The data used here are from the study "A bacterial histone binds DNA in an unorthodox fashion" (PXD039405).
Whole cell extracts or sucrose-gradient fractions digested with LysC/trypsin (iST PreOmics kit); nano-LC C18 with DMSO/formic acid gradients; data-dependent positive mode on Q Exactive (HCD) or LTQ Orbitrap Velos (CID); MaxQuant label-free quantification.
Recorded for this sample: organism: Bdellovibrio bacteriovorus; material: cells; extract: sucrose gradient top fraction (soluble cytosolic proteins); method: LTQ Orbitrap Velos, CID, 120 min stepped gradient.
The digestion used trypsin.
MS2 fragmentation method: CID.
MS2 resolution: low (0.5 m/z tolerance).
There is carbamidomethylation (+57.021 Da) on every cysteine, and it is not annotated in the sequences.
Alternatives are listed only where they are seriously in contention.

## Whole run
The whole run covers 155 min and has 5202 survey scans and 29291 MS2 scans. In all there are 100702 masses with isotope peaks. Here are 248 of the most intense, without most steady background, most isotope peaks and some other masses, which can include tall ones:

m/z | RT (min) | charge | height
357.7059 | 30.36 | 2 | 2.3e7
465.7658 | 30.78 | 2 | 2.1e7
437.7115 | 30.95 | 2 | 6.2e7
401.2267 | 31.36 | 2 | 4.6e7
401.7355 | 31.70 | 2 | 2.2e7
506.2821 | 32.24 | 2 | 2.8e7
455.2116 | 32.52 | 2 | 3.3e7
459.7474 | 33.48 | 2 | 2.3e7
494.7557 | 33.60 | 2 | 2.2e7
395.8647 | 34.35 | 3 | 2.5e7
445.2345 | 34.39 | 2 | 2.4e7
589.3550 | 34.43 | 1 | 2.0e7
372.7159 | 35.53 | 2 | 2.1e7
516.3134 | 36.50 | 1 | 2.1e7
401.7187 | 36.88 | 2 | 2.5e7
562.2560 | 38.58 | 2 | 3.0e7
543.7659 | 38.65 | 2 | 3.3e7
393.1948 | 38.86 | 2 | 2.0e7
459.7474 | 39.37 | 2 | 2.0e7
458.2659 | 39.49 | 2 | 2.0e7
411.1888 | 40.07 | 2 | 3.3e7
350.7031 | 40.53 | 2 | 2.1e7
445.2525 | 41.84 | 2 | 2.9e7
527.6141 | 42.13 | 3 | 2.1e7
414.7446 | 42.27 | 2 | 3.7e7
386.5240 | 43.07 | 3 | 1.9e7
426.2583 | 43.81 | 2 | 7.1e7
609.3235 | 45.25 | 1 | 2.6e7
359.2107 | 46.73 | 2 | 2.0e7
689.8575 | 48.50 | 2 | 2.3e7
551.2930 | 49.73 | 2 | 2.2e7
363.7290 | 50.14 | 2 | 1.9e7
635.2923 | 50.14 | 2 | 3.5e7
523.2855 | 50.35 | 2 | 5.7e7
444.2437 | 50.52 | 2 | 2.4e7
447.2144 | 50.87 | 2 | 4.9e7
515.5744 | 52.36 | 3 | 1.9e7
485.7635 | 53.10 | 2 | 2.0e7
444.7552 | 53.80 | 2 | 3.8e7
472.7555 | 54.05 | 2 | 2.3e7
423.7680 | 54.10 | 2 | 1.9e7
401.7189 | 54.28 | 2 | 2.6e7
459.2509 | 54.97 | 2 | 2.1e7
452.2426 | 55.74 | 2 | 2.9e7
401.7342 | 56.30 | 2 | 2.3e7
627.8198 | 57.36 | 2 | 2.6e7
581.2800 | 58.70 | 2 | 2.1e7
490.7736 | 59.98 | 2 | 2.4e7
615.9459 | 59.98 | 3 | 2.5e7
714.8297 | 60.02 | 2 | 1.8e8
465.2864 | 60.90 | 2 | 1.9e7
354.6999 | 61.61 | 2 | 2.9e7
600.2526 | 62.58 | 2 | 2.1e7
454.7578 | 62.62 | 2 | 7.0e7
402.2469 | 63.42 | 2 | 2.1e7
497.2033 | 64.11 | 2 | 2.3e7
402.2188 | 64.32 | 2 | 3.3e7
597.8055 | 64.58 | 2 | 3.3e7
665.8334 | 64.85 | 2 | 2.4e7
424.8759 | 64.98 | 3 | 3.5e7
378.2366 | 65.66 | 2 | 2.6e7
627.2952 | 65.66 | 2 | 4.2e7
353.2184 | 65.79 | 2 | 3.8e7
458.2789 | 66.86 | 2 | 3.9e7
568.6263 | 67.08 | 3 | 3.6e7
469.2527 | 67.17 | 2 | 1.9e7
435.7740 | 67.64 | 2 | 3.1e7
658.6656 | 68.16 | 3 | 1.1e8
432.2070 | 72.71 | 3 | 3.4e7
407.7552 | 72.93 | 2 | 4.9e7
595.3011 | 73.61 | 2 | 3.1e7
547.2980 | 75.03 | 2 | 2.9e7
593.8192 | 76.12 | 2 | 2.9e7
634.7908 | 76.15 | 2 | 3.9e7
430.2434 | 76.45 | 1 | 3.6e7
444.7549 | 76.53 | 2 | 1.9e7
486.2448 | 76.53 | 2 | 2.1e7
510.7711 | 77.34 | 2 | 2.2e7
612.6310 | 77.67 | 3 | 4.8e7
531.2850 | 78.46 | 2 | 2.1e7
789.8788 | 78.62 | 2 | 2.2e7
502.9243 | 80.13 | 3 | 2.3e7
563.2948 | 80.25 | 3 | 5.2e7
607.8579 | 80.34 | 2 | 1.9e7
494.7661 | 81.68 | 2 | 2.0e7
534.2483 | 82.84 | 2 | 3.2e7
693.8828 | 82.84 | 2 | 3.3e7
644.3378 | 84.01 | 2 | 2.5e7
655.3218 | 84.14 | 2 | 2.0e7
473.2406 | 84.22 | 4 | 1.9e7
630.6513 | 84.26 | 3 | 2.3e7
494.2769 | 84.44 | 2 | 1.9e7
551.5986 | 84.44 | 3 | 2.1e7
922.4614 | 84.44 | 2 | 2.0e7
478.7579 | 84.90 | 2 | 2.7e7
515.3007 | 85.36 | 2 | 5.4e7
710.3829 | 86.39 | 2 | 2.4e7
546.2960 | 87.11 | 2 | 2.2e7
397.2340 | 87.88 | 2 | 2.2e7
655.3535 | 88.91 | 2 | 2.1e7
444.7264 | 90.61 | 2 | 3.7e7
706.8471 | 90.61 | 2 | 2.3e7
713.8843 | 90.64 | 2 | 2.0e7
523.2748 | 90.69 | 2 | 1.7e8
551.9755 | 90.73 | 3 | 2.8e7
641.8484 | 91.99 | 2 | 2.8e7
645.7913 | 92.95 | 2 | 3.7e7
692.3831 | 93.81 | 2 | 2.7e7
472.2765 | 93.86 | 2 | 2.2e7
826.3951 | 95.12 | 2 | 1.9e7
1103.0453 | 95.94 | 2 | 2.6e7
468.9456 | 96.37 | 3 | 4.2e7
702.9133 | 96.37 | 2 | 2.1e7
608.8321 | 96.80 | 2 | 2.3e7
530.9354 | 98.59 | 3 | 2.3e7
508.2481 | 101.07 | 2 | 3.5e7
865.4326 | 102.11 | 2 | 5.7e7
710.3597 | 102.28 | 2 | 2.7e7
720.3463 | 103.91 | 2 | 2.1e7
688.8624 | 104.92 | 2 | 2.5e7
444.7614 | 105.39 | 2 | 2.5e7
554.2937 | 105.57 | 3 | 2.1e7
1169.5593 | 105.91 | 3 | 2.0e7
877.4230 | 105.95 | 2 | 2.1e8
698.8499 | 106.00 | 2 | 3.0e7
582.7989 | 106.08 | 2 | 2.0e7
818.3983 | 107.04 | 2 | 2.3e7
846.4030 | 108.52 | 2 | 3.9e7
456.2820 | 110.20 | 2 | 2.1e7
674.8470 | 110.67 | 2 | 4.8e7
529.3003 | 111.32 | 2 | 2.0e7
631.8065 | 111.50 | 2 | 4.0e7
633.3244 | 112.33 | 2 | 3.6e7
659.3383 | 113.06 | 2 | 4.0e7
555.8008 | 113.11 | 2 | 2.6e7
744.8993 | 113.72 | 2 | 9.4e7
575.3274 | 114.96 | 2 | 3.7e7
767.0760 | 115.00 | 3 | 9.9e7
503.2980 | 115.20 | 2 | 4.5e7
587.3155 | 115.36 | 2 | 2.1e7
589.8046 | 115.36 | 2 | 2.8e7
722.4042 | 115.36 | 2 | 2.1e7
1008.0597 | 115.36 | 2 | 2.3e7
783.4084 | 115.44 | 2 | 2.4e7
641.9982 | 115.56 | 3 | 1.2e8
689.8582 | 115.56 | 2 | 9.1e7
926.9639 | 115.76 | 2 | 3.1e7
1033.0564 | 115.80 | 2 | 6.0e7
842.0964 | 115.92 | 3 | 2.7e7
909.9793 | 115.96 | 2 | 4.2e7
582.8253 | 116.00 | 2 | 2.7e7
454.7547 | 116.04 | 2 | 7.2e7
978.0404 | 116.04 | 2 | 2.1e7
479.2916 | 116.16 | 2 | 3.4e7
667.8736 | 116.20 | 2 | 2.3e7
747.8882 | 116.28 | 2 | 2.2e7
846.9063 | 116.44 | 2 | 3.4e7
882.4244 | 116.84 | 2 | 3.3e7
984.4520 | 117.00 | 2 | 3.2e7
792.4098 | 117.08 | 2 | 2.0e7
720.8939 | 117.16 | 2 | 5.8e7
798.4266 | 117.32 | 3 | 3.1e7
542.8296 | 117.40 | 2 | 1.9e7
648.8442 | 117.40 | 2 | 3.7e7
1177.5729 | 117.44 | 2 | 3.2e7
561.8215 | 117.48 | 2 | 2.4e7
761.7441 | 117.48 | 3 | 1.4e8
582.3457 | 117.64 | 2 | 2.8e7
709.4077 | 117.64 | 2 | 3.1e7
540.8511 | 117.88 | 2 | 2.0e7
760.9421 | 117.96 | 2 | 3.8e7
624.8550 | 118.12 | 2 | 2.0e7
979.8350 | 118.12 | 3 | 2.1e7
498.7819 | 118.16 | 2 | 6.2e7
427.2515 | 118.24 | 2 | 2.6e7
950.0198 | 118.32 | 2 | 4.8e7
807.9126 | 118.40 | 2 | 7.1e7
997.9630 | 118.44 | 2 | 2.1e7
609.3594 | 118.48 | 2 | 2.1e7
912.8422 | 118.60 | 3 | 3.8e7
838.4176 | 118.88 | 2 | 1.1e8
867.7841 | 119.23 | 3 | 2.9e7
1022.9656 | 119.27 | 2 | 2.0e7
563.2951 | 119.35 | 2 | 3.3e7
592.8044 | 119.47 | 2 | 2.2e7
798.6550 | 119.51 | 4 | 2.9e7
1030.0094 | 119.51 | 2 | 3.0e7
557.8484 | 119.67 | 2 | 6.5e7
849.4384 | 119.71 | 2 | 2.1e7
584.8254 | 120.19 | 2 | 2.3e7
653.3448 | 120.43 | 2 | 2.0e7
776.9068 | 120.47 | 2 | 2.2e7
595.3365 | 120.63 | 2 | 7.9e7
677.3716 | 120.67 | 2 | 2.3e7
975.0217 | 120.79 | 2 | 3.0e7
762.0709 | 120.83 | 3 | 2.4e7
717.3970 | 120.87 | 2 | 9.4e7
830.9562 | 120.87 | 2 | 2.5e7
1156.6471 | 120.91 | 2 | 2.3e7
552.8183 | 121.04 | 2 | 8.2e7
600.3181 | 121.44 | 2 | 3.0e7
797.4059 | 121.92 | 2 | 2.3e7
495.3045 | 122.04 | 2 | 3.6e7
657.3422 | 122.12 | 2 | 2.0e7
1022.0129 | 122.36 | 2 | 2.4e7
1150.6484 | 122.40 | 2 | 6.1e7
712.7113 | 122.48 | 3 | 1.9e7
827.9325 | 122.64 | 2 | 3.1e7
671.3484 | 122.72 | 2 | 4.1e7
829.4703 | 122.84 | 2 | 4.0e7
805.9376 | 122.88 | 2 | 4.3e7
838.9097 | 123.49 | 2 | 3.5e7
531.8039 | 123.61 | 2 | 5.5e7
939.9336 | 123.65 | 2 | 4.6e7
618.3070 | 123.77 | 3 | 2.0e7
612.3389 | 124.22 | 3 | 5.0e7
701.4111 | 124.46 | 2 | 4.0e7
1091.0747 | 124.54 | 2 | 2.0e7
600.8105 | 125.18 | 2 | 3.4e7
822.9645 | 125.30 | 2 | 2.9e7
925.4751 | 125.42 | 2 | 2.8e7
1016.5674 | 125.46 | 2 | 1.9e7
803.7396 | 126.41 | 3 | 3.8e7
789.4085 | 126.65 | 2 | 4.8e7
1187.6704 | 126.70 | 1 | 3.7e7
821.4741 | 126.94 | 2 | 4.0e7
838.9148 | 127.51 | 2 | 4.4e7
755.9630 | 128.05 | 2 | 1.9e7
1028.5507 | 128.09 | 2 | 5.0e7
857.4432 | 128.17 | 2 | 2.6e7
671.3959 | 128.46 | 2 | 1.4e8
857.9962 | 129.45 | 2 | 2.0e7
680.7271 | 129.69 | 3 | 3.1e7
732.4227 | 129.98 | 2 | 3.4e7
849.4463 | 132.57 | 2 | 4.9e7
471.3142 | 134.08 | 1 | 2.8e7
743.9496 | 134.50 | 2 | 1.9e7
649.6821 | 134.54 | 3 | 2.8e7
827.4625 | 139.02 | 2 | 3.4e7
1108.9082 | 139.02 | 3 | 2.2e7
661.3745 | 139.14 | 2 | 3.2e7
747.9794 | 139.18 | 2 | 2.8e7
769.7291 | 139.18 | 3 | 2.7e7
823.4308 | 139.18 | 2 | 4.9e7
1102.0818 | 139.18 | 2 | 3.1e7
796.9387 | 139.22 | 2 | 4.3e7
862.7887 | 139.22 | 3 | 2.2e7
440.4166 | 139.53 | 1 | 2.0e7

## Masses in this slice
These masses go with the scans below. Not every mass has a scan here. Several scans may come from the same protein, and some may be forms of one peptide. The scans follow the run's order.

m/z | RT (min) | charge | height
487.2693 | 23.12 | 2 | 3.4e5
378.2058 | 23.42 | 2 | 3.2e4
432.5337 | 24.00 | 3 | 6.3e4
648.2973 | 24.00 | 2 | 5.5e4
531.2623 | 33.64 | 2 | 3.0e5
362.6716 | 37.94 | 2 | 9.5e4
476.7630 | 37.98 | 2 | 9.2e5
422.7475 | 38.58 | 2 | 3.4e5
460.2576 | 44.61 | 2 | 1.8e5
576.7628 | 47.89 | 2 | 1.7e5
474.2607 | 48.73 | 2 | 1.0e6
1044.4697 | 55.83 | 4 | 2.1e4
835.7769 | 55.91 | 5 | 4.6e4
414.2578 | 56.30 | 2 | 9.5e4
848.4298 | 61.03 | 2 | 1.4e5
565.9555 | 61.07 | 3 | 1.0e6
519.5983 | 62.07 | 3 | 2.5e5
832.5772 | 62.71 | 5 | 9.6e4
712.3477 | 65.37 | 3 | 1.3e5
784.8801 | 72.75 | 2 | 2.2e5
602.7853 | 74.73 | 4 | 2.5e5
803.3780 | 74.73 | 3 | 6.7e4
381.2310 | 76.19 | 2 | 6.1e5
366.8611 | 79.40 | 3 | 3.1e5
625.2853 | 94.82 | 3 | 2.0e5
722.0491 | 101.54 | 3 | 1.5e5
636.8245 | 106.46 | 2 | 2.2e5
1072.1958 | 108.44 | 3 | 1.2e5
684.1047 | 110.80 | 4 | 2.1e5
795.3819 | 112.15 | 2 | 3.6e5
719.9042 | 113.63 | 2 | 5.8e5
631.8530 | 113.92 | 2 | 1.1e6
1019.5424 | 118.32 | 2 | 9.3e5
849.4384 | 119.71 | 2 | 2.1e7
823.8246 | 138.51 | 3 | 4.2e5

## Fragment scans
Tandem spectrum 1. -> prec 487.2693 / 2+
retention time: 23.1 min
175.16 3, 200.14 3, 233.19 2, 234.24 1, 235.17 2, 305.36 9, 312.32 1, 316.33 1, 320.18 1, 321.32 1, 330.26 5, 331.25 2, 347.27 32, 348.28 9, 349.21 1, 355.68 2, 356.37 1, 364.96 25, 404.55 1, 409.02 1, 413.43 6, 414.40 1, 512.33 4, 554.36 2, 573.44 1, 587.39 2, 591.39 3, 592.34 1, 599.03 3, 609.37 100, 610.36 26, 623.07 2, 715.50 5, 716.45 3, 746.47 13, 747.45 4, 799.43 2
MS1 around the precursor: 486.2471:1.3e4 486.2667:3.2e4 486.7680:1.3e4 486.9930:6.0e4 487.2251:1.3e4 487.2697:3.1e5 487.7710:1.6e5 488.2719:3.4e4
Candidates:
1) NIHPVTHR - secure, 99%
Protein: Putative esterase/lipase (Bd0737, Q6MPV3)
Peak assignments: y1 175.16 | a2 200.14 | y5²⁺ 305.36 | b3-H2O 347.27 | y6-H2O²⁺ 364.96 | y3 413.43 | y3 isotope 414.40 | y4 512.33 | y5-H2O 591.39 | y5 609.37 | y5 isotope 610.36 | y6 746.47 | y6 isotope 747.45 | b7 799.43

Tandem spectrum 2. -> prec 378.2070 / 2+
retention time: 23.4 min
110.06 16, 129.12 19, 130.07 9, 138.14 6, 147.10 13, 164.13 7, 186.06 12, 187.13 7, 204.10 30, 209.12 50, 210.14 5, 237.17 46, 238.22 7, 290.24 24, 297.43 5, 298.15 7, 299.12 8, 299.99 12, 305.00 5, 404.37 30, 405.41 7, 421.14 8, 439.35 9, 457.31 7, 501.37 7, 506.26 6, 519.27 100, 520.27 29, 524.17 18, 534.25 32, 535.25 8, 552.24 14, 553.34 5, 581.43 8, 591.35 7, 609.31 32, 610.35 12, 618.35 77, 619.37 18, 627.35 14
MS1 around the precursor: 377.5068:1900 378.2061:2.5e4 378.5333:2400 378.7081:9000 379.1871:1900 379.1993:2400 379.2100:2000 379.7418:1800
Candidates:
1) HVDSIGK - secure, 98%
Protein: Uncharacterized protein (Bd0609, Q6MQ72)
Peak assignments: y1-H2O 129.12 | y1 147.10 | y2-H2O 186.06 | y2 204.10 | a2 209.12 | b2 237.17 | y3-H2O 299.12 | y4 404.37 | y4 isotope 405.41 | b4-H2O 421.14 | b4 439.35 | y5-H2O 501.37 | y5 519.27 | y5 isotope 520.27 | b5-H2O 534.25 | b5-H2O isotope 535.25 | b5 552.24 | b5 isotope 553.34 | b6-H2O 591.35 | b6 609.31 | b6 isotope 610.35 | y6 618.35 | y6 isotope 619.37

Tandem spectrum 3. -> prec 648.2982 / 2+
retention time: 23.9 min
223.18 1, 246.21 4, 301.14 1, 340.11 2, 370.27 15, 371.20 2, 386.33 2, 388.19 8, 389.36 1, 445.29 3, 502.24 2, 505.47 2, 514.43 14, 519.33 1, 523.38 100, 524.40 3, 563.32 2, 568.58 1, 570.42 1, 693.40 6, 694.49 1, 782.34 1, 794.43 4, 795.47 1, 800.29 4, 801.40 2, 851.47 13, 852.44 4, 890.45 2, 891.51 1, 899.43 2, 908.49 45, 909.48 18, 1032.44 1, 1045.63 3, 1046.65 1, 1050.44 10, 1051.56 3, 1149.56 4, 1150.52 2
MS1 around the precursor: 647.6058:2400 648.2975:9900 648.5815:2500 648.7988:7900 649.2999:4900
Candidates:
1) SYHGGTSSSGEVK - secure, 99%
Protein: Hypoxanthine phosphoribosyltransferase (hpt, Q6MIE2)
Peak assignments: a2 223.18 | y2 246.21 | b3-H2O 370.27 | b3-H2O isotope 371.20 | b3 388.19 | b3 isotope 389.36 | b4 445.29 | y11-H2O²⁺ 514.43 | y5 519.33 | y11²⁺ 523.38 | y7 693.40 | y7 isotope 694.49 | y8 794.43 | y8 isotope 795.47 | y9 851.47 | y9 isotope 852.44 | y10-H2O 890.45 | y10 908.49 | y10 isotope 909.48 | b11-H2O 1032.44 | y11 1045.63 | y11 isotope 1046.65 | b11 1050.44 | b11 isotope 1051.56 | b12 1149.56 | b12 isotope 1150.52

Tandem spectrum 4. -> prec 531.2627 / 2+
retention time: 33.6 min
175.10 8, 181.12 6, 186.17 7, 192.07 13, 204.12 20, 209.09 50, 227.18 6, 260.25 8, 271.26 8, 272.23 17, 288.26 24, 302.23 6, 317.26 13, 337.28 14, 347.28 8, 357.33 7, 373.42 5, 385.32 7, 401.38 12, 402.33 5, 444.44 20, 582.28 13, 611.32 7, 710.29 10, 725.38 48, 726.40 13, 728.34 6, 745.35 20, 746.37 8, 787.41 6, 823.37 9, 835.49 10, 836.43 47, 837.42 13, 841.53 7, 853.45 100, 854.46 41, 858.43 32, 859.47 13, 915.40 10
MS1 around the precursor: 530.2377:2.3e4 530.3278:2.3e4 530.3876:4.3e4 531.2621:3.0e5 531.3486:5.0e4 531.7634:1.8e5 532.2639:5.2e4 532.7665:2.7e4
Candidates:
1) AHQNMYIGK - secure, 99%
Protein: Glutathione hydrolase proenzyme (ggt, Q6MHR2)
Peak assignments: a2 181.12 | y2-H2O 186.17 | b2-NH3 192.07 | y2 204.12 | b2 209.09 | y3 317.26 | b3 337.28 | b5 582.28 | y5 611.32 | y6 725.38 | y6 isotope 726.40 | b6-NH3 728.34 | b6 745.35 | b6 isotope 746.37 | y7-H2O 835.49 | y7-NH3 836.43 | y7-NH3 isotope 837.42 | b7-NH3 841.53 | y7 853.45 | y7 isotope 854.46 | b7 858.43 | b7 isotope 859.47 | b8 915.40

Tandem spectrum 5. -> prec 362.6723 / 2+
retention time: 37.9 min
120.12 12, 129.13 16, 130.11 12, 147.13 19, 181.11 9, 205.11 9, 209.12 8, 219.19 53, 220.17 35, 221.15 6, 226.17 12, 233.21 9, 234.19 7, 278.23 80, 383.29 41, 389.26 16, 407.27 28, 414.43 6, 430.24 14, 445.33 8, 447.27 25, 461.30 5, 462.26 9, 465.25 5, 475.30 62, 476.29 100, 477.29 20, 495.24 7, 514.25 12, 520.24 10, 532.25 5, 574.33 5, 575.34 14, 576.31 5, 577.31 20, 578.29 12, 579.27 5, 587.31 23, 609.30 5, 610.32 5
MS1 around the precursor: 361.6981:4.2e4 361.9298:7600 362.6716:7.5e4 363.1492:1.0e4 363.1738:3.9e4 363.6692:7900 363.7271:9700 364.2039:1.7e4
Candidates: no confident match

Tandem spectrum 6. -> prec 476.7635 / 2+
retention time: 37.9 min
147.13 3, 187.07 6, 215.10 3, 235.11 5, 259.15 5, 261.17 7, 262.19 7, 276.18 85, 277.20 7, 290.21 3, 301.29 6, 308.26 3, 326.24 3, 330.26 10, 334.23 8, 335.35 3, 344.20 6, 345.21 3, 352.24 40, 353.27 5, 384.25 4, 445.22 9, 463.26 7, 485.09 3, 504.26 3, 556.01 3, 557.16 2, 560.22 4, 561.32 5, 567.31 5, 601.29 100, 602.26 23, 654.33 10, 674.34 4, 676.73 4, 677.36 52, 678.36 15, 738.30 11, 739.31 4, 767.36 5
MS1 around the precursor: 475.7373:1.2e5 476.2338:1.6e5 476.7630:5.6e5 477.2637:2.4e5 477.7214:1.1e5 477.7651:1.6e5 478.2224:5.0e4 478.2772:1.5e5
Candidates:
1) TLHPLDTR - probable, 95%
Protein: Putative esterase/lipase (Bd0737, Q6MPV3)
Peak assignments: a2 187.07 | b2 215.10 | y2-NH3 259.15 | y2 276.18 | y5²⁺ 301.29 | b6-H2O²⁺ 330.26 | b3-H2O 334.23 | b3 352.24 | b3 isotope 353.27 | y4 504.26 | y5 601.29 | y5 isotope 602.26 | b6 677.36 | b6 isotope 678.36 | y6 738.30 | y6 isotope 739.31

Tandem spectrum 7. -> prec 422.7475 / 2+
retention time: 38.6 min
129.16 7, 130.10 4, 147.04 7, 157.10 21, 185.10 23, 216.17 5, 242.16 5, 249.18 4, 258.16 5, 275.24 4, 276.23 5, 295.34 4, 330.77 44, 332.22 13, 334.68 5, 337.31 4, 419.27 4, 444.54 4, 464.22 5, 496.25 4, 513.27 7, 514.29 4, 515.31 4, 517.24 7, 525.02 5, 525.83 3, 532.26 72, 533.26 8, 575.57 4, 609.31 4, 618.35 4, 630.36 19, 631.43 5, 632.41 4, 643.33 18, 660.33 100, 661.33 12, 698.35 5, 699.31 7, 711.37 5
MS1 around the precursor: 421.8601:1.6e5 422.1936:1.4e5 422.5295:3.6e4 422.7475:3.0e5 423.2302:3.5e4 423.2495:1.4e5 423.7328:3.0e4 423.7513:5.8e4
Candidates:
1) ALQLSGQK - secure, 99%
Protein: Amino acid ABC transporter, periplasmic (Bd1987, Q6MLM0)
Peak assignments: y1-H2O 129.16 | y1 147.04 | a2 157.10 | b2 185.10 | y2 275.24 | y6²⁺ 330.77 | y3 332.22 | y4 419.27 | b5-NH3 496.25 | b5 513.27 | y5-NH3 515.31 | y5 532.26 | y5 isotope 533.26 | y6-NH3 643.33 | y6 660.33 | y6 isotope 661.33 | b7 698.35

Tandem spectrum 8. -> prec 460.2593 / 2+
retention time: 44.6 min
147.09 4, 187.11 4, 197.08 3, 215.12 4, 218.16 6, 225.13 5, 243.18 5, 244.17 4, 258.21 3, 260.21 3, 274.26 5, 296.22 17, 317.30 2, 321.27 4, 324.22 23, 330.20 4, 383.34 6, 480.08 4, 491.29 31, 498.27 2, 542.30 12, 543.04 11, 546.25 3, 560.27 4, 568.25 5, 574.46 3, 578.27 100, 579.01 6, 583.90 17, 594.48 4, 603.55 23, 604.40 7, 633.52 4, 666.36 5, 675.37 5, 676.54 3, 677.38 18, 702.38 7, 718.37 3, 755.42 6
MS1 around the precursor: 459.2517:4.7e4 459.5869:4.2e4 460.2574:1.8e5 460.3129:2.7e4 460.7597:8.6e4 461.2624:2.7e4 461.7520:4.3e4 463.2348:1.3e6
Candidates:
1) ELVSSSVAK - secure, 99%
Protein: Cation:proton antiporter (Bd2084, Q6MLC8)
Peak assignments: y1 147.09 | a2 215.12 | y2 218.16 | b2-H2O 225.13 | b2 243.18 | y3 317.30 | b3-H2O 324.22 | y5 491.29 | b5-H2O 498.27 | y6-H2O 560.27 | y6 578.27 | y7 677.38 | b7 702.38 | b8-H2O 755.42

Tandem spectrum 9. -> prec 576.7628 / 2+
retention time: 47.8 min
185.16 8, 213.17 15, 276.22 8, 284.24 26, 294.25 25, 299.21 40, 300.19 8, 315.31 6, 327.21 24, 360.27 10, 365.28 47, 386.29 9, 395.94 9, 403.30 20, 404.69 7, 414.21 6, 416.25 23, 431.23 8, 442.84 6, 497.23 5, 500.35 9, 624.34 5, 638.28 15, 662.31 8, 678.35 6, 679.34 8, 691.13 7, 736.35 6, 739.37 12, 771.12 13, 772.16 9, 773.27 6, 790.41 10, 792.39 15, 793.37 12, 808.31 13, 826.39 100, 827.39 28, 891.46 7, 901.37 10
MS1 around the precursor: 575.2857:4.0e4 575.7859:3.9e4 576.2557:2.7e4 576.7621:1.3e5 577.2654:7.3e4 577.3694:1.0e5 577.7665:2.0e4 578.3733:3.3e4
Candidates:
1) YYSTAEQYK - favoured, 80%
Protein: LPS-assembly protein LptD (lptD, Q8XA13, Escherichia coli), if the peptide is right
Peak assignments: y4²⁺ 284.24 | a2 299.21 | b2 327.21 | a3 386.29 | y7-H2O²⁺ 404.69 | b3 414.21 | b4-H2O 497.23 | y5 638.28 | y6 739.37 | y7-H2O 808.31 | y7 826.39 | y7 isotope 827.39

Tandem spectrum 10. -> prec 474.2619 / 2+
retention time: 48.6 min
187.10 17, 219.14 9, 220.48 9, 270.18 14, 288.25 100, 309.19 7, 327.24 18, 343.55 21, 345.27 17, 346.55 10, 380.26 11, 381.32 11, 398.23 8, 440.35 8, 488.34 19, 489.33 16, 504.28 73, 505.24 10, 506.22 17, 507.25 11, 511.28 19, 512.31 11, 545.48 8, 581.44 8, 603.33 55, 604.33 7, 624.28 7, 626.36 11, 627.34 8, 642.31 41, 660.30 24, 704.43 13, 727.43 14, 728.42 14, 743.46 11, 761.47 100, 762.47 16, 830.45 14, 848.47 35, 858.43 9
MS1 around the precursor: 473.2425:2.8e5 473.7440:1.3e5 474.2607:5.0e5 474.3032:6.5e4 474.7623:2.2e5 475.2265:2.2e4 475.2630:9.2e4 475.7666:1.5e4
Candidates:
1) VSGTVTDIR - secure, 99%
Protein: Putative esterase/lipase (Bd0737, Q6MPV3)
Peak assignments: b2 187.10 | y2-H2O 270.18 | y2 288.25 | b4-H2O 327.24 | b4 345.27 | y4 504.28 | y4 isotope 505.24 | y5 603.33 | y5 isotope 604.33 | b7-H2O 642.31 | b7 660.30 | y6 704.43 | y7-H2O 743.46 | y7 761.47 | y7 isotope 762.47 | y8-H2O 830.45 | y8 848.47

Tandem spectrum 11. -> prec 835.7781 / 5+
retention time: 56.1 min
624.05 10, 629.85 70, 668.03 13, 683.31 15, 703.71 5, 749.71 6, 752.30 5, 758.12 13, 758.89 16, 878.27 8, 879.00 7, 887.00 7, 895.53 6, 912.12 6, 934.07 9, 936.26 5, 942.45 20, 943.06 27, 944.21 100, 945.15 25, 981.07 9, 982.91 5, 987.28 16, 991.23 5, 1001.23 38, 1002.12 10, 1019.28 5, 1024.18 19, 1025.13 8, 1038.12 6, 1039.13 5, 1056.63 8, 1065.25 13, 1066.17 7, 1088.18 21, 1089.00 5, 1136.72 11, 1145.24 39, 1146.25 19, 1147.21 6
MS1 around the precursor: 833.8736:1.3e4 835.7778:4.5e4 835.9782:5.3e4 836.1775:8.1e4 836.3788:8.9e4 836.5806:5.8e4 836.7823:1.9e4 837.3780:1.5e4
Candidates:
1) TIQSDSTHDRDANGQEQYQNPQQQREPM[+15.9949]TEEQLEK - probable, 90%
Protein: Uncharacterized protein (Bd0609, Q6MQ72)
Peak assignments: b18³⁺ 683.31 | y14²⁺ 895.53 | b17²⁺ 942.45 | y15²⁺ or y23-H2O³⁺ 944.21 | y16²⁺ 1001.23 | b18²⁺ 1024.18 | y17²⁺ 1065.25 | b19²⁺ 1088.18 | b20²⁺ 1145.24

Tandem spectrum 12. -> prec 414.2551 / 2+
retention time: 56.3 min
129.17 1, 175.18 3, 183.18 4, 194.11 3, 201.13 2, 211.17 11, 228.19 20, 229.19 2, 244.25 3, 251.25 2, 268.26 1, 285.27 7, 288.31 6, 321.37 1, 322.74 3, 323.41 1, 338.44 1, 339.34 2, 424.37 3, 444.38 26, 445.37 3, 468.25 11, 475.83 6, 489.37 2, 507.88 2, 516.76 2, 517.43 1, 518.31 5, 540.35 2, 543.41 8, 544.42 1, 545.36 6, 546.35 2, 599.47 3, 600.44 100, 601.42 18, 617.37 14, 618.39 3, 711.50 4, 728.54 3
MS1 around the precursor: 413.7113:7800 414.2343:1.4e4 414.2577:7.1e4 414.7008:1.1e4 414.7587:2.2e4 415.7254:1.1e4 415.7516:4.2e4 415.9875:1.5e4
Candidates:
1) VQGVGVLR - probable, 90%
Protein: Putative esterase/lipase (Bd0737, Q6MPV3)
Peak assignments: y1 175.18 | b2-NH3 211.17 | b2 228.19 | b3 285.27 | y2 288.31 | b5-NH3 424.37 | y4 444.38 | y4 isotope 445.37 | b6 540.35 | y5 543.41 | y5 isotope 544.42 | y6 600.44 | y6 isotope 601.42 | y7-NH3 711.50 | y7 728.54

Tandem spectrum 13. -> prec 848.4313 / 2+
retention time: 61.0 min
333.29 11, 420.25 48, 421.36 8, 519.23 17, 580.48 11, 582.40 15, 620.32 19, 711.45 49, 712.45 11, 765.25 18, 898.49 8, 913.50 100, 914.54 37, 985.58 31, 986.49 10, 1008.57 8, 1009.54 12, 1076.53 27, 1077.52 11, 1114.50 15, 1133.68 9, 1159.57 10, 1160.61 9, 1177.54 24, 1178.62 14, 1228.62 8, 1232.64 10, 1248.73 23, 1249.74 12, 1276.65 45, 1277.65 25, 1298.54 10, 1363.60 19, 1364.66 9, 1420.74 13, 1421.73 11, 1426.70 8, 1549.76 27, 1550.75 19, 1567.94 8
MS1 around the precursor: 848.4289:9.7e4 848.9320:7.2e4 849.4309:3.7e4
Candidates:
1) LRQALESDYTVSGEK - secure, 99%
Protein: Putative hydrolase (Bd0978, Q6MP85)
Peak assignments: y3 333.29 | y4 420.25 | y4 isotope 421.36 | y5 519.23 | b5 582.40 | y6 620.32 | b6 711.45 | b6 isotope 712.45 | y8 898.49 | b8 913.50 | b8 isotope 914.54 | y9 985.58 | y9 isotope 986.49 | b9 1076.53 | b9 isotope 1077.52 | y10 1114.50 | b10-H2O 1159.57 | b10 1177.54 | b10 isotope 1178.62 | b11 1276.65 | b11 isotope 1277.65 | y12 1298.54 | b12 1363.60 | b12 isotope 1364.66 | b13 1420.74 | b13 isotope 1421.73 | y13 1426.70 | b14 1549.76 | b14 isotope 1550.75

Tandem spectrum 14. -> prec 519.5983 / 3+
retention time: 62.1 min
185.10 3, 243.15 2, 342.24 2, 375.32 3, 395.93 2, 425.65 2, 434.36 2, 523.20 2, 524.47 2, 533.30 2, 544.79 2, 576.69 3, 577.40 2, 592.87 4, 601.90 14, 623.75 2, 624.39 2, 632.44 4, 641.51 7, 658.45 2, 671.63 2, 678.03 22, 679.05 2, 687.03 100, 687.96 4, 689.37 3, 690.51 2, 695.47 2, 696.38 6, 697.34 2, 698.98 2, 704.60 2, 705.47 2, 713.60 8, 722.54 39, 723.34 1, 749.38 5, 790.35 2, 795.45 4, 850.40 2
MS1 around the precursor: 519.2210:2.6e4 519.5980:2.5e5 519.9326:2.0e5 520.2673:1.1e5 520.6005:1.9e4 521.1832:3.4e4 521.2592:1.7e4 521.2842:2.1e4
Candidates:
1) IAGLNTHTPEYGQR - secure, 99%
Protein: Methyltransferase (Bd1206, Q6MNN8)
Peak assignments: b2 185.10 | y3-H2O 342.24 | y6²⁺ 375.32 | y10-H2O²⁺ 592.87 | y10²⁺ 601.90 | y11²⁺ 658.45 | y12-H2O²⁺ 678.03 | y12²⁺ 687.03 | b7-H2O 689.37 | y13-H2O²⁺ 713.60 | y13²⁺ 722.54 | y6 749.38

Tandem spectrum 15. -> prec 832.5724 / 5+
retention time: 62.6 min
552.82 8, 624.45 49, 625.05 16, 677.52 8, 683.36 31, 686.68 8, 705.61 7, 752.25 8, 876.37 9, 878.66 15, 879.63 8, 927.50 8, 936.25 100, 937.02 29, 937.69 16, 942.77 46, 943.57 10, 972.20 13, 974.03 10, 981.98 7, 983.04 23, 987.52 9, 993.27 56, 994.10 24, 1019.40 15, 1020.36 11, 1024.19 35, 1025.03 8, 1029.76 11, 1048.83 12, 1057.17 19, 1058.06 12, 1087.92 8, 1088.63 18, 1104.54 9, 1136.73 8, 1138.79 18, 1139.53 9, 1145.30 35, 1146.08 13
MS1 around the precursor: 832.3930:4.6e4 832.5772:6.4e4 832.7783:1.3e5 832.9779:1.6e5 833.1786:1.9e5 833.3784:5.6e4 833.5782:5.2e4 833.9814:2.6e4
Compared with scan 11, this peptide measures about 16.03 Da lighter. Shared peaks include that scan's b17²⁺, b18²⁺, b18³⁺, b19²⁺ and b20²⁺. Shifted by that mass, divided by the ion's charge: scan 11's y16²⁺ to 993.27, y17²⁺ to 1057.17.
Candidates:
1) TIQSDSTHDRDANGQEQYQNPQQQREPMTEEQLEK - uncertain, 60%
Protein: Uncharacterized protein (Bd0609, Q6MQ72), if the peptide is right
Peak assignments: y9²⁺ 552.82 | b18³⁺ 683.36 | y7 876.37 | y15²⁺ 936.25 | b17²⁺ 942.77 | y16²⁺ 993.27 | b26³⁺ 1019.40 | b18²⁺ 1024.19 | y17²⁺ 1057.17 | b19²⁺ 1087.92 | y9 1104.54 | y18²⁺ 1138.79 | b20²⁺ 1145.30

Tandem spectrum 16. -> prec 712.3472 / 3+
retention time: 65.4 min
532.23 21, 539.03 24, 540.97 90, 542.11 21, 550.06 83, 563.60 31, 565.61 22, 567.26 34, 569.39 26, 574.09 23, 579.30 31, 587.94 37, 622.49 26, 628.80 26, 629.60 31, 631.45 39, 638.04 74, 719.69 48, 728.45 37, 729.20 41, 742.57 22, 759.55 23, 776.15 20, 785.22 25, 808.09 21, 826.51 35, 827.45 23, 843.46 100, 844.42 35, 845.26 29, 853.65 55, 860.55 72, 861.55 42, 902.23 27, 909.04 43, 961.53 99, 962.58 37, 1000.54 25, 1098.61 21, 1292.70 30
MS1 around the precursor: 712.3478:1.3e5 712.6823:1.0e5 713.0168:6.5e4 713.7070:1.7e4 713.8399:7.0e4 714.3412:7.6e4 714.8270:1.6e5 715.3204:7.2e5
Candidates:
1) WNEHIYPPHTTQGVAAGEK - secure, 99%
Protein: Putative esterase/lipase (Bd0737, Q6MPV3)
Peak assignments: y11²⁺ 550.06 | b4 567.26 | y16³⁺ 569.39 | b9²⁺ 587.94 | y7 631.45 | y14²⁺ 728.45 | y8 759.55 | y15-H2O²⁺ 776.15 | y15²⁺ 785.22 | b6 843.46 | b6 isotope 844.42 | y16²⁺ 853.65 | y9 860.55 | y9 isotope 861.55 | b16²⁺ 902.23 | y10 961.53 | y10 isotope 962.58 | y11 1098.61 | y13 1292.70

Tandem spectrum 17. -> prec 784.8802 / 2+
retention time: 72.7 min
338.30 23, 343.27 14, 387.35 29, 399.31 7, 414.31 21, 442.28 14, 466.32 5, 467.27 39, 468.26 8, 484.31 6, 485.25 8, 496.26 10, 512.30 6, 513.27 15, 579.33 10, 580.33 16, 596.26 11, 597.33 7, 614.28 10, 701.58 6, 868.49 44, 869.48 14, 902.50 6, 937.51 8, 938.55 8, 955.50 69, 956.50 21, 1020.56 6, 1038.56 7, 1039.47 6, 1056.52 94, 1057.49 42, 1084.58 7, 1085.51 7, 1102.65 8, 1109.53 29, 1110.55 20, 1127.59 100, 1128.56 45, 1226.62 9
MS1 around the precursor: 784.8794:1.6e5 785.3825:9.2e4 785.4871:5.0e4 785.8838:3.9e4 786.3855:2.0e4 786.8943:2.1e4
Candidates:
1) LDNVATSNSSIEYR - secure, 99%
Protein: LPS-assembly protein LptD (lptD, Q8XA13, Escherichia coli)
Peak assignments: y2 338.30 | b3 343.27 | a4 414.31 | b4 442.28 | y3 467.27 | y3 isotope 468.26 | a5 485.25 | b5-NH3 496.26 | b5 513.27 | y4 580.33 | b6-H2O 596.26 | b6 614.28 | b7 701.58 | y7 868.49 | y7 isotope 869.48 | b9 902.50 | y8-H2O 937.51 | y8-NH3 938.55 | y8 955.50 | y8 isotope 956.50 | y9-H2O 1038.56 | y9 1056.52 | y9 isotope 1057.49 | b11-H2O 1084.58 | b11 1102.65 | y10-H2O 1109.53 | y10 1127.59 | y10 isotope 1128.56 | y11 1226.62

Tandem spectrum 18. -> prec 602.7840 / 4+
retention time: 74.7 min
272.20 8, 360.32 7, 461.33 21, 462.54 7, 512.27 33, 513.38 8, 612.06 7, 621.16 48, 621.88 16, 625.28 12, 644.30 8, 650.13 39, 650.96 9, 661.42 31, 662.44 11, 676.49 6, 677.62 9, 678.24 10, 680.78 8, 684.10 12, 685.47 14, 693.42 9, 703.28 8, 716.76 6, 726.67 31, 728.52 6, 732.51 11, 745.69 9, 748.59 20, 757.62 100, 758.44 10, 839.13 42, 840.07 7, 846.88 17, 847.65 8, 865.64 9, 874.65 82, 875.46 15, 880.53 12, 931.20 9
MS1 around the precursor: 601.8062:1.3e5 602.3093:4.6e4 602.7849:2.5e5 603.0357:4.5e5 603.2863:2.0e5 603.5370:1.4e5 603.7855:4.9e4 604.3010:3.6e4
Candidates:
1) ERPDHSTAEAFGSQYAISTQGR - secure, 99%
Protein: Glutathione hydrolase proenzyme (ggt, Q6MHR2)
Peak assignments: y3 360.32 | y4 461.33 | b9²⁺ or y9²⁺ 512.27 | b11²⁺ or b17³⁺ 621.16 | y6-NH3 or b18-H2O³⁺ 644.30 | b12²⁺ 650.13 | y6 661.42 | y6 isotope 662.44 | y13²⁺ or b13²⁺ 693.42 | b20³⁺ 726.67 | y7 732.51 | b21³⁺ 745.69 | b14-H2O²⁺ 748.59 | b14²⁺ 757.62 | b15²⁺ 839.13 | b16-H2O²⁺ 865.64 | b16²⁺ 874.65 | b17²⁺ 931.20

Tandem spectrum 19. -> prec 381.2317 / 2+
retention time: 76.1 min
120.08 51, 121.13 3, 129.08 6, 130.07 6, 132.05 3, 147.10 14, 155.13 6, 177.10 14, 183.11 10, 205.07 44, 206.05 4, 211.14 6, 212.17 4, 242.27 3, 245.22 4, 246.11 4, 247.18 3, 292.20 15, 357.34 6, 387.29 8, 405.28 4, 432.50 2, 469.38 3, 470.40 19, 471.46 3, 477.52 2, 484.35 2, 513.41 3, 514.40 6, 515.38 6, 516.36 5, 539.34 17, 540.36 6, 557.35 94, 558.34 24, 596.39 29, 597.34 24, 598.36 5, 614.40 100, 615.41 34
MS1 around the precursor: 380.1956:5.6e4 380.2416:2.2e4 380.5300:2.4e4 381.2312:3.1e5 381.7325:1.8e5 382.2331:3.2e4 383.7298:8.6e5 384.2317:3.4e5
Candidates:
1) FGSLPLK - secure, 99%
Protein: Glutathione hydrolase proenzyme (ggt, Q6MHR2)
Peak assignments: y1-H2O 129.08 | y1-NH3 130.07 | y1 147.10 | a2 177.10 | b2 205.07 | y2-H2O 242.27 | b3 292.20 | y3 357.34 | b4-H2O 387.29 | b4 405.28 | y4 470.40 | y4 isotope 471.46 | b5-H2O 484.35 | y5-H2O 539.34 | y5 557.35 | y5 isotope 558.34 | y6-H2O 596.39 | y6 614.40

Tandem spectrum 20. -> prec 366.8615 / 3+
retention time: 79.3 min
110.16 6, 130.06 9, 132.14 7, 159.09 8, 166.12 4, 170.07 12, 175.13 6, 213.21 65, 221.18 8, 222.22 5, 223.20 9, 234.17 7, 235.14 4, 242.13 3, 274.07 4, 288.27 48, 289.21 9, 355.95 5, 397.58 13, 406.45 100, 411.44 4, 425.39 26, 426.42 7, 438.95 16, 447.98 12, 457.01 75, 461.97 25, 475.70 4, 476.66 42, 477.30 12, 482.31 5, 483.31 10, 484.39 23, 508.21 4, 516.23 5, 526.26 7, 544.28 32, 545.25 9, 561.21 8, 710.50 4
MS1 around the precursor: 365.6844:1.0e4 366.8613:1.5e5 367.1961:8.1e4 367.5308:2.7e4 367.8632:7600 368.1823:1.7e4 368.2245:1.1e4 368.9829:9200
Candidates:
1) WTTGDLHLR - secure, 99%
Protein: Methyltransferase (Bd1206, Q6MNN8)
Peak assignments: H immonium 110.16 | W immonium 159.09 | y1 175.13 | y3²⁺ 213.21 | y2 or b2 288.27 | y6²⁺ 355.95 | y7-H2O²⁺ or b7-H2O²⁺ 397.58 | y7²⁺ or b7²⁺ 406.45 | y3 425.39 | y3 isotope 426.42 | y8-H2O²⁺ 447.98 | y8²⁺ 457.01 | b5 561.21 | y6 710.50

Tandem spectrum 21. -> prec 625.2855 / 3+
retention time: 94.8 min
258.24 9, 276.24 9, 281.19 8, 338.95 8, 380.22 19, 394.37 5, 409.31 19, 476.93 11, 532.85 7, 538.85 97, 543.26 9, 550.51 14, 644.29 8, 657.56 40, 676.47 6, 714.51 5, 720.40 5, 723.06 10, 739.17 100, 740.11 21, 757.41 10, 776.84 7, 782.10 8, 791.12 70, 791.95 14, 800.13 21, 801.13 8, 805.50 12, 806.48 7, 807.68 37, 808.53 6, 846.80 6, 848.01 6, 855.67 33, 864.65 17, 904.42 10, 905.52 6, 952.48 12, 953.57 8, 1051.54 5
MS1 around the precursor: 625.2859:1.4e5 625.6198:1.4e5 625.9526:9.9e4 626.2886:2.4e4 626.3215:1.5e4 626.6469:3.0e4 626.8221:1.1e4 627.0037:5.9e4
Candidates:
1) EMHYTLFFEDREEK - secure, 99%
Protein: Putative esterase/lipase (Bd0737, Q6MPV3)
Peak assignments: y2-H2O 258.24 | y2 276.24 | y5²⁺ 338.95 | b3-H2O 380.22 | y7²⁺ 476.93 | y12³⁺ 538.85 | b4-H2O or y4-H2O 543.26 | y8²⁺ 550.51 | b5-H2O 644.29 | y10²⁺ or b10²⁺ 657.56 | y5 676.47 | y11²⁺ 739.17 | b6-H2O 757.41 | b12-H2O²⁺ 791.12 | b12²⁺ 800.13 | y6 805.50 | y6 isotope 806.48 | y12²⁺ 807.68 | b13-H2O²⁺ 855.67 | b13²⁺ 864.65 | b7-H2O 904.42 | b7-H2O isotope 905.52 | y7 952.48 | y7 isotope 953.57 | b8-H2O 1051.54

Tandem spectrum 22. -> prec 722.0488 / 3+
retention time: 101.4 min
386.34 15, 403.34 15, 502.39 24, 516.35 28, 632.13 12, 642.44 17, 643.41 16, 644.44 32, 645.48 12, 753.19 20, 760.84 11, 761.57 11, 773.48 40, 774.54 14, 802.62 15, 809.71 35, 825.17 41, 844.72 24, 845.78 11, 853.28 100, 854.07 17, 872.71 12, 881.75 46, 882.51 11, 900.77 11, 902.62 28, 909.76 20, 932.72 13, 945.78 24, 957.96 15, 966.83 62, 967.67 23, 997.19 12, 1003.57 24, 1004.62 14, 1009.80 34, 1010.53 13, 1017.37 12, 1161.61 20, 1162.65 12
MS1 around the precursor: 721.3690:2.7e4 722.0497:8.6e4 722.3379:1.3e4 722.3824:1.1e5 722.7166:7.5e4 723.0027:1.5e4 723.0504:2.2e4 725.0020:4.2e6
Candidates:
1) MTNLSLKPYLTEEQIQQK - uncertain, 50%
2) MTNLSLKPYITEEQIQQK - uncertain, 50%
These differ only by I and L, which have the same mass.
Protein: Hypoxanthine phosphoribosyltransferase (hpt, Q6MIE2)
Peak assignments for the leading candidate: y3 403.34 | y8²⁺ or y12³⁺ 502.39 | y4 516.35 | b11²⁺ 632.13 | b6-H2O 642.44 | y5 644.44 | y5 isotope 645.48 | y12²⁺ 753.19 | b13²⁺ 760.84 | y6 773.48 | y6 isotope 774.54 | y13²⁺ 809.71 | b14²⁺ 825.17 | y14²⁺ 853.28 | b15-H2O²⁺ 872.71 | b15²⁺ 881.75 | y7 902.62 | y15²⁺ 909.76 | b16²⁺ 945.78 | y16²⁺ 966.83 | y8 1003.57 | y8 isotope 1004.62 | b17²⁺ 1009.80 | y17²⁺ 1017.37 | b10 1161.61 | b10 isotope 1162.65

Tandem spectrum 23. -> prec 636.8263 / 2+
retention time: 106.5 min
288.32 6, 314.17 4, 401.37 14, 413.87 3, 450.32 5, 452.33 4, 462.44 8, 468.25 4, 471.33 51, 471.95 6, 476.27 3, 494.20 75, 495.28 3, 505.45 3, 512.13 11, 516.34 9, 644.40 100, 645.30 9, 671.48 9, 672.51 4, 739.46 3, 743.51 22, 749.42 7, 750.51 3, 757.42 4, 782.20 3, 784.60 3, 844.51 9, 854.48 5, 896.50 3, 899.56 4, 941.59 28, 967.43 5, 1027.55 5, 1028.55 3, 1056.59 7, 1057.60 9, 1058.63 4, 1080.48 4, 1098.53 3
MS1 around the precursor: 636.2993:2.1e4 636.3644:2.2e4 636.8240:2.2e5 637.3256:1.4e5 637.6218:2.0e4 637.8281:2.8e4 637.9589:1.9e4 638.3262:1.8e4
Candidates:
1) ESDPTVQDLLR - secure, 99%
Protein: Methyltransferase (Bd1206, Q6MNN8)
Peak assignments: y2 288.32 | b3-H2O 314.17 | y3 401.37 | y8²⁺ 471.33 | b5-H2O 512.13 | y4 516.34 | y5 644.40 | y5 isotope 645.30 | b7-H2O 739.46 | y6 743.51 | b7 757.42 | y7 844.51 | b8-H2O 854.48 | y8 941.59 | b9-H2O 967.43 | y9 1056.59 | b10-H2O 1080.48 | b10 1098.53

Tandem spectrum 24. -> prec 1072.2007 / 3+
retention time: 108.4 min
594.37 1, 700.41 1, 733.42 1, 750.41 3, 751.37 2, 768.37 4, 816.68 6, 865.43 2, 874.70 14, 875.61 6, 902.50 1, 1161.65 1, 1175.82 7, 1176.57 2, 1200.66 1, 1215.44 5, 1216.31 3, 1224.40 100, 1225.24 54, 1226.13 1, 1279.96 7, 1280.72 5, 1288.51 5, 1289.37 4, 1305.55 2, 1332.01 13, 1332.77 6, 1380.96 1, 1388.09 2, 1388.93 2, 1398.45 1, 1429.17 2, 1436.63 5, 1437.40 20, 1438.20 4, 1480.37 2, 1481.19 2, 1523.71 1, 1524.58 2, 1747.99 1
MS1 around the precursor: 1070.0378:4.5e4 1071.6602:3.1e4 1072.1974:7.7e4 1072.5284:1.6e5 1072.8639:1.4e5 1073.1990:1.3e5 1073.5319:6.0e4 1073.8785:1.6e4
Candidates:
1) PASSPISQPPVFSGDGGGGYRPQPPPPPMPSR - probable, 90%
Protein: Putative hydrolase (Bd0978, Q6MP85)
Peak assignments: b8-H2O 750.41 | b8-H2O isotope 751.37 | b8 768.37 | y24³⁺ 816.68 | b9 865.43 | y17²⁺ 874.70 | y23²⁺ 1175.82 | y24²⁺ 1224.40 | y25²⁺ 1288.51 | y26²⁺ 1332.01 | y28²⁺ 1436.63 | y29²⁺ 1480.37

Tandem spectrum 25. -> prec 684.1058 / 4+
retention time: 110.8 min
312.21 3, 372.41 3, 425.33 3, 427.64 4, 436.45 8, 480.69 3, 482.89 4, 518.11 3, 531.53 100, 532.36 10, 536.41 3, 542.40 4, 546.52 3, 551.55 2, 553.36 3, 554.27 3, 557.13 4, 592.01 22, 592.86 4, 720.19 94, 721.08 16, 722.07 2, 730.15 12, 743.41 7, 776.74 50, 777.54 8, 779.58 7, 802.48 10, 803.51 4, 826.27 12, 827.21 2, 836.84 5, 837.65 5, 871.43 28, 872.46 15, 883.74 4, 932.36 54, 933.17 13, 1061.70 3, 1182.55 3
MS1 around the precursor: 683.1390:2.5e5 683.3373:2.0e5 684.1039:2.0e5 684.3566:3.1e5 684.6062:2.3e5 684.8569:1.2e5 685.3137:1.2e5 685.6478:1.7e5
Candidates:
1) YHQQWQPDVLYVDPPGPKPEVLK - secure, 99%
Protein: Glutathione hydrolase proenzyme (ggt, Q6MHR2)
Peak assignments: b5²⁺ 372.41 | b6²⁺ 436.45 | y9²⁺ 482.89 | y14³⁺ 518.11 | y10²⁺ 531.53 | b8²⁺ 542.40 | b4 557.13 | b9²⁺ 592.01 | y13²⁺ 720.19 | b11²⁺ 730.15 | b5 743.41 | y14²⁺ 776.74 | b12²⁺ 779.58 | y15²⁺ 826.27 | b13²⁺ 836.84 | b6 871.43 | b6 isotope 872.46 | y16²⁺ 883.74 | y17²⁺ 932.36 | y10 1061.70 | b9 1182.55

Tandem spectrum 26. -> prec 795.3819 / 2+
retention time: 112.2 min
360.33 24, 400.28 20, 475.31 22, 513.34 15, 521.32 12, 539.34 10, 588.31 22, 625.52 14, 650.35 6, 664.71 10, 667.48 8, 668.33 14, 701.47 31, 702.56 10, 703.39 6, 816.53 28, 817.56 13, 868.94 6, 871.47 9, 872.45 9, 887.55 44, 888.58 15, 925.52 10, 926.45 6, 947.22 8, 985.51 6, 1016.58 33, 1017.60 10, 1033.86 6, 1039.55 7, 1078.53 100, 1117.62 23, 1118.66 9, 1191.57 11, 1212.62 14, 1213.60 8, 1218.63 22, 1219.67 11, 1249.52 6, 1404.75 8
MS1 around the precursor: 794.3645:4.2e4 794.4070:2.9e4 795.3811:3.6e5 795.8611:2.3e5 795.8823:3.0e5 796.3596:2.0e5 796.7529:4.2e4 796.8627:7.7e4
Candidates:
1) QGWTTEADLLDGQR - secure, 99%
Protein: N-acetyltransferase domain-containing protein (Bd3585, Q6MHG1)
Peak assignments: y3 360.33 | y4 475.31 | y5 588.31 | y6 701.47 | y6 isotope 702.56 | y7 816.53 | y7 isotope 817.56 | b8-H2O 871.47 | b8-NH3 872.45 | y8 887.55 | y8 isotope 888.58 | b9-NH3 985.51 | y9 1016.58 | y9 isotope 1017.60 | y10 1117.62 | y10 isotope 1118.66 | b11-H2O 1212.62 | y11 1218.63 | y11 isotope 1219.67 | y12 1404.75

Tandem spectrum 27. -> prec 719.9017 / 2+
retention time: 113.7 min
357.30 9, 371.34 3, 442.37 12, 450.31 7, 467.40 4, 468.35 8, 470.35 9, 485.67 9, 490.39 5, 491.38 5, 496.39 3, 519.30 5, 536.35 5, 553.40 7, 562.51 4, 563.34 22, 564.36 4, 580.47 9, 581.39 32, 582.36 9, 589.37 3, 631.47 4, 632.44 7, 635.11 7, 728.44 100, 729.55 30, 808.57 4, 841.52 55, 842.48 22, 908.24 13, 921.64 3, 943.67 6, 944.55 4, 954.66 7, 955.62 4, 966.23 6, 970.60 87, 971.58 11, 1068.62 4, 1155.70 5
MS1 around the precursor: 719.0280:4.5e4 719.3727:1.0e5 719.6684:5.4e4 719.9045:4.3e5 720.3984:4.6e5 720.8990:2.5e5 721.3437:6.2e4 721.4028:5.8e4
Candidates:
1) GLISNILPNNEVR - favoured, 70%
2) GLISNIIPNNEVR - outside chance, 25%
These differ only by I and L, which have the same mass.
Protein: Uncharacterized protein (Bd0609, Q6MQ72)
Peak assignments for the leading candidate: b4 371.34 | b5-H2O 467.40 | b5-NH3 468.35 | b6-H2O 580.47 | b6-NH3 581.39 | b6-NH3 isotope 582.36 | y5 631.47 | y11²⁺ 635.11 | y6 728.44 | y6 isotope 729.55 | b8 808.57 | y7 841.52 | y7 isotope 842.48 | y8 954.66 | y8 isotope 955.62 | y9 1068.62 | y10 1155.70

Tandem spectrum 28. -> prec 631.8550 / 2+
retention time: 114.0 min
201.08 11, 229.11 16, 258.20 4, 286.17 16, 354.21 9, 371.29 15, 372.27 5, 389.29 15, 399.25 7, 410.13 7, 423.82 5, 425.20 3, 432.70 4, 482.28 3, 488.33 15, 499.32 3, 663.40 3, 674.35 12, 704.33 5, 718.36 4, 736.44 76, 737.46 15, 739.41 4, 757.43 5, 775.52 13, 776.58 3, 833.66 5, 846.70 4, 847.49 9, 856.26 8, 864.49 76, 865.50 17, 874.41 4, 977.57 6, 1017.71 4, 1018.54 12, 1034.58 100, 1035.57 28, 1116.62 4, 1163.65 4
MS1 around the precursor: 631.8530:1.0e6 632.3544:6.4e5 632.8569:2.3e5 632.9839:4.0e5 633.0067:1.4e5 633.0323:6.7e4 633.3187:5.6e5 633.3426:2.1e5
Candidates:
1) VEGLQFTVLEK - secure, 99%
Protein: N-acetyltransferase domain-containing protein (Bd3585, Q6MHG1)
Peak assignments: a2 201.08 | b2 229.11 | b3 286.17 | a4 or y3-H2O 371.29 | y3 389.29 | b4 399.25 | y7-H2O²⁺ 423.82 | y7²⁺ 432.70 | y4 488.33 | a5 499.32 | b6 674.35 | y6-H2O 718.36 | y6 736.44 | y6 isotope 737.46 | b7-H2O 757.43 | b7 775.52 | b7 isotope 776.58 | y7-NH3 847.49 | y7 864.49 | y7 isotope 865.50 | b8 874.41 | y8 977.57 | y9-NH3 1017.71 | y9 1034.58 | y9 isotope 1035.57 | b10 1116.62 | y10 1163.65

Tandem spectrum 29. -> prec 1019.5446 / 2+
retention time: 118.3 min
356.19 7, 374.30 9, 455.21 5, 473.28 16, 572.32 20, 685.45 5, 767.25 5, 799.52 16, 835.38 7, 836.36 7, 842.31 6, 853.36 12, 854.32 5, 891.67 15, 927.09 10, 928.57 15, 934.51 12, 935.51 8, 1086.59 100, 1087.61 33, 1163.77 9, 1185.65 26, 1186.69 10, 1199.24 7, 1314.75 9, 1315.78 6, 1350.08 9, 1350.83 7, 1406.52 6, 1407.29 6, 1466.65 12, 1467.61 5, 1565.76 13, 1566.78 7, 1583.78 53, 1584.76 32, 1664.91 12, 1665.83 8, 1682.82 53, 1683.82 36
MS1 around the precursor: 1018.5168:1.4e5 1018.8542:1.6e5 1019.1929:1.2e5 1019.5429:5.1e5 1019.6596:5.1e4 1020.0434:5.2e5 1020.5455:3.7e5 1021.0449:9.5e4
Candidates: unknown

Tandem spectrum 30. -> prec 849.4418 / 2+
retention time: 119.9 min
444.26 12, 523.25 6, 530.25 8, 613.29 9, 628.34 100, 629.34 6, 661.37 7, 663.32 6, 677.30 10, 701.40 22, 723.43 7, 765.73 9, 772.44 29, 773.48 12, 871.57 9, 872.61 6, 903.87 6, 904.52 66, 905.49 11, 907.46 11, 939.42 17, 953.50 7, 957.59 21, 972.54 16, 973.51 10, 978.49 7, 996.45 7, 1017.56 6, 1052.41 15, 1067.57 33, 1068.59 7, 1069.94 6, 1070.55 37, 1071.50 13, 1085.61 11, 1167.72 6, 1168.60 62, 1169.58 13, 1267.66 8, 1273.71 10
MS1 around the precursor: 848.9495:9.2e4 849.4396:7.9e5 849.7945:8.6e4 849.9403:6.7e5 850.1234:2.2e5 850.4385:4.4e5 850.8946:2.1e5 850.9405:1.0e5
Candidates:
1) M[+15.9949]YLGMLTVAPELQSK at M+1 - favoured, 75%
2) MYLGM[+15.9949]LTVAPELQSK at M+1 - outside chance, 10%
Localization is not certain.
Protein: N-acetyltransferase domain-containing protein (Bd3585, Q6MHG1)
Peak assignments for the leading candidate: y12-H2O²⁺ 628.34 | y6 701.40 | y7 772.44 | y7 isotope 773.48 | y8 871.57 | y8 isotope 872.61 | b8-H2O 907.46 | y9 972.54 | y9 isotope 973.51 | b9-H2O 978.49 | b9 996.45 | y10 1085.61 | y12 1273.71

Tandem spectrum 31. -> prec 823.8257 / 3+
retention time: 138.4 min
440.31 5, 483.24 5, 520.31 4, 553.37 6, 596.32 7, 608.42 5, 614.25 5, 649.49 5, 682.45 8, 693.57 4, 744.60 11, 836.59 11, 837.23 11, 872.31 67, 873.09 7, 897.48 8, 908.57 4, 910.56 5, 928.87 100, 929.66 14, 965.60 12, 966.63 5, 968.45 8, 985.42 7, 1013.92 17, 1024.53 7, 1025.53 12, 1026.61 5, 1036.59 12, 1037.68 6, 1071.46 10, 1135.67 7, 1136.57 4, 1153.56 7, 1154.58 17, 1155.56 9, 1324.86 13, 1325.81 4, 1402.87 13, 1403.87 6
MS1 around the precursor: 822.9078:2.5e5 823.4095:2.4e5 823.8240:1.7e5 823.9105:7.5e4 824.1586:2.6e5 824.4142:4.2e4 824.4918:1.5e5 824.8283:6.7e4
Candidates:
1) LSKDGILAVAVPGLVAGLLEIHQR - secure, 99%
Protein: a variant or close relative of Glutathione hydrolase proenzyme (ggt, Q6MHR2)
Peak assignments: y3 440.31 | y4 553.37 | b6-H2O 596.32 | b6 614.25 | y5 682.45 | y16²⁺ 836.59 | y17²⁺ 872.31 | b9 897.48 | y7 908.57 | y18²⁺ 928.87 | y8 965.60 | y8 isotope 966.63 | b10 968.45 | y20²⁺ 1013.92 | y9 1036.59 | y9 isotope 1037.68 | y21²⁺ 1071.46 | y10 1135.67 | y10 isotope 1136.57 | y13 1402.87 | y13 isotope 1403.87

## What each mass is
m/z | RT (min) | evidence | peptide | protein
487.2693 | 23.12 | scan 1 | NIHPVTHR | Putative esterase/lipase (Q6MPV3)
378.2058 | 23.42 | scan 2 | HVDSIGK | Uncharacterized protein (Q6MQ72)
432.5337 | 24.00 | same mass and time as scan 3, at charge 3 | SYHGGTSSSGEVK | hpt
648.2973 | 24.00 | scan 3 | SYHGGTSSSGEVK | hpt
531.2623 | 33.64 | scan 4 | AHQNMYIGK | ggt
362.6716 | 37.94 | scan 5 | not assigned | -
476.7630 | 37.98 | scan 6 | TLHPLDTR | Putative esterase/lipase (Q6MPV3)
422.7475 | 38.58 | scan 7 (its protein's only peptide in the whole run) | ALQLSGQK | Amino acid ABC transporter, periplasmic (Q6MLM0) (rests on one peptide)
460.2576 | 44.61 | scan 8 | ELVSSSVAK | Cation:proton antiporter (Q6MLC8)
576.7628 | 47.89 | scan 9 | YYSTAEQYK (uncertain) | lptD, if the peptide is right
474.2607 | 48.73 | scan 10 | VSGTVTDIR | Putative esterase/lipase (Q6MPV3)
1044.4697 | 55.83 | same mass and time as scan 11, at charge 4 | TIQSDSTHDRDANGQEQYQNPQQQREPM[+15.9949]TEEQLEK | Uncharacterized protein (Q6MQ72)
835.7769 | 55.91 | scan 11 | TIQSDSTHDRDANGQEQYQNPQQQREPM[+15.9949]TEEQLEK | Uncharacterized protein (Q6MQ72)
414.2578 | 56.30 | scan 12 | VQGVGVLR | Putative esterase/lipase (Q6MPV3)
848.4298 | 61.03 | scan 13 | LRQALESDYTVSGEK | Putative hydrolase (Q6MP85)
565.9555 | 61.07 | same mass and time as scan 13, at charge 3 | LRQALESDYTVSGEK | Putative hydrolase (Q6MP85)
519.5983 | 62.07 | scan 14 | IAGLNTHTPEYGQR | Methyltransferase (Q6MNN8)
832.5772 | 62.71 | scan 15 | TIQSDSTHDRDANGQEQYQNPQQQREPMTEEQLEK (uncertain) | Uncharacterized protein (Q6MQ72), if the peptide is right
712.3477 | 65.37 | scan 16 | WNEHIYPPHTTQGVAAGEK | Putative esterase/lipase (Q6MPV3)
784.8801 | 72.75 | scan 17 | LDNVATSNSSIEYR | lptD
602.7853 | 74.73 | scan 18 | ERPDHSTAEAFGSQYAISTQGR | ggt
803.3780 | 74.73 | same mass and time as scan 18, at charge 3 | ERPDHSTAEAFGSQYAISTQGR | ggt
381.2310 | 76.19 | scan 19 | FGSLPLK | ggt
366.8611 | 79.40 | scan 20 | WTTGDLHLR | Methyltransferase (Q6MNN8)
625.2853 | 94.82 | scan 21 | EMHYTLFFEDREEK | Putative esterase/lipase (Q6MPV3)
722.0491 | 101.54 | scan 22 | MTNLSLKPYLTEEQIQQK (I or L uncertain) | hpt
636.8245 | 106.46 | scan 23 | ESDPTVQDLLR | Methyltransferase (Q6MNN8)
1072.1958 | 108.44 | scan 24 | PASSPISQPPVFSGDGGGGYRPQPPPPPMPSR | Putative hydrolase (Q6MP85)
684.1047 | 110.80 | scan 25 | YHQQWQPDVLYVDPPGPKPEVLK | ggt
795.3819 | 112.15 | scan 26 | QGWTTEADLLDGQR | N-acetyltransferase domain-containing protein (Q6MHG1)
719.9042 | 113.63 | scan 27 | GLISNILPNNEVR (I or L uncertain) | Uncharacterized protein (Q6MQ72)
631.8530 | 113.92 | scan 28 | VEGLQFTVLEK | N-acetyltransferase domain-containing protein (Q6MHG1)
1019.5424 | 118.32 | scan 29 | not assigned | -
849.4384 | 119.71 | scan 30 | M[+15.9949]YLGMLTVAPELQSK at M+1 (site uncertain) | N-acetyltransferase domain-containing protein (Q6MHG1)
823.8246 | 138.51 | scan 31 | LSKDGILAVAVPGLVAGLLEIHQR | a variant or close relative of ggt

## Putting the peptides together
- Scans 1, 6, 10, 12, 16 and 21: 6 peptides of Putative esterase/lipase (Bd0737, Q6MPV3). These scans cover residues 72-80, 109-122, 166-173, 227-253 and 465-472 of its 600 residues.
- Scans 2, 11 and 27: 3 peptides of Uncharacterized protein (Bd0609, Q6MQ72). These scans cover residues 8-62 of its 127 residues. Scan 15 may belong here too.
- Scans 3 and 22: 2 peptides of Hypoxanthine phosphoribosyltransferase (hpt, Q6MIE2). These scans cover residues 3-20 and 70-82 of its 178 residues.
- Scans 4, 18, 19, 25 and 31: 5 peptides of Glutathione hydrolase proenzyme (ggt, Q6MHR2) or of its close relatives.
- Scans 13 and 24: 2 peptides of Putative hydrolase (Bd0978, Q6MP85). These scans cover residues 194-208 and 280-311 of its 317 residues.
- Scans 14, 20 and 23: 3 peptides of Methyltransferase (Bd1206, Q6MNN8). These scans cover residues 21-34, 262-272 and 474-482 of its 521 residues.
- Scans 26, 28 and 30: 3 peptides of N-acetyltransferase domain-containing protein (Bd3585, Q6MHG1). These scans cover residues 31-44, 85-99 and 162-172 of its 174 residues.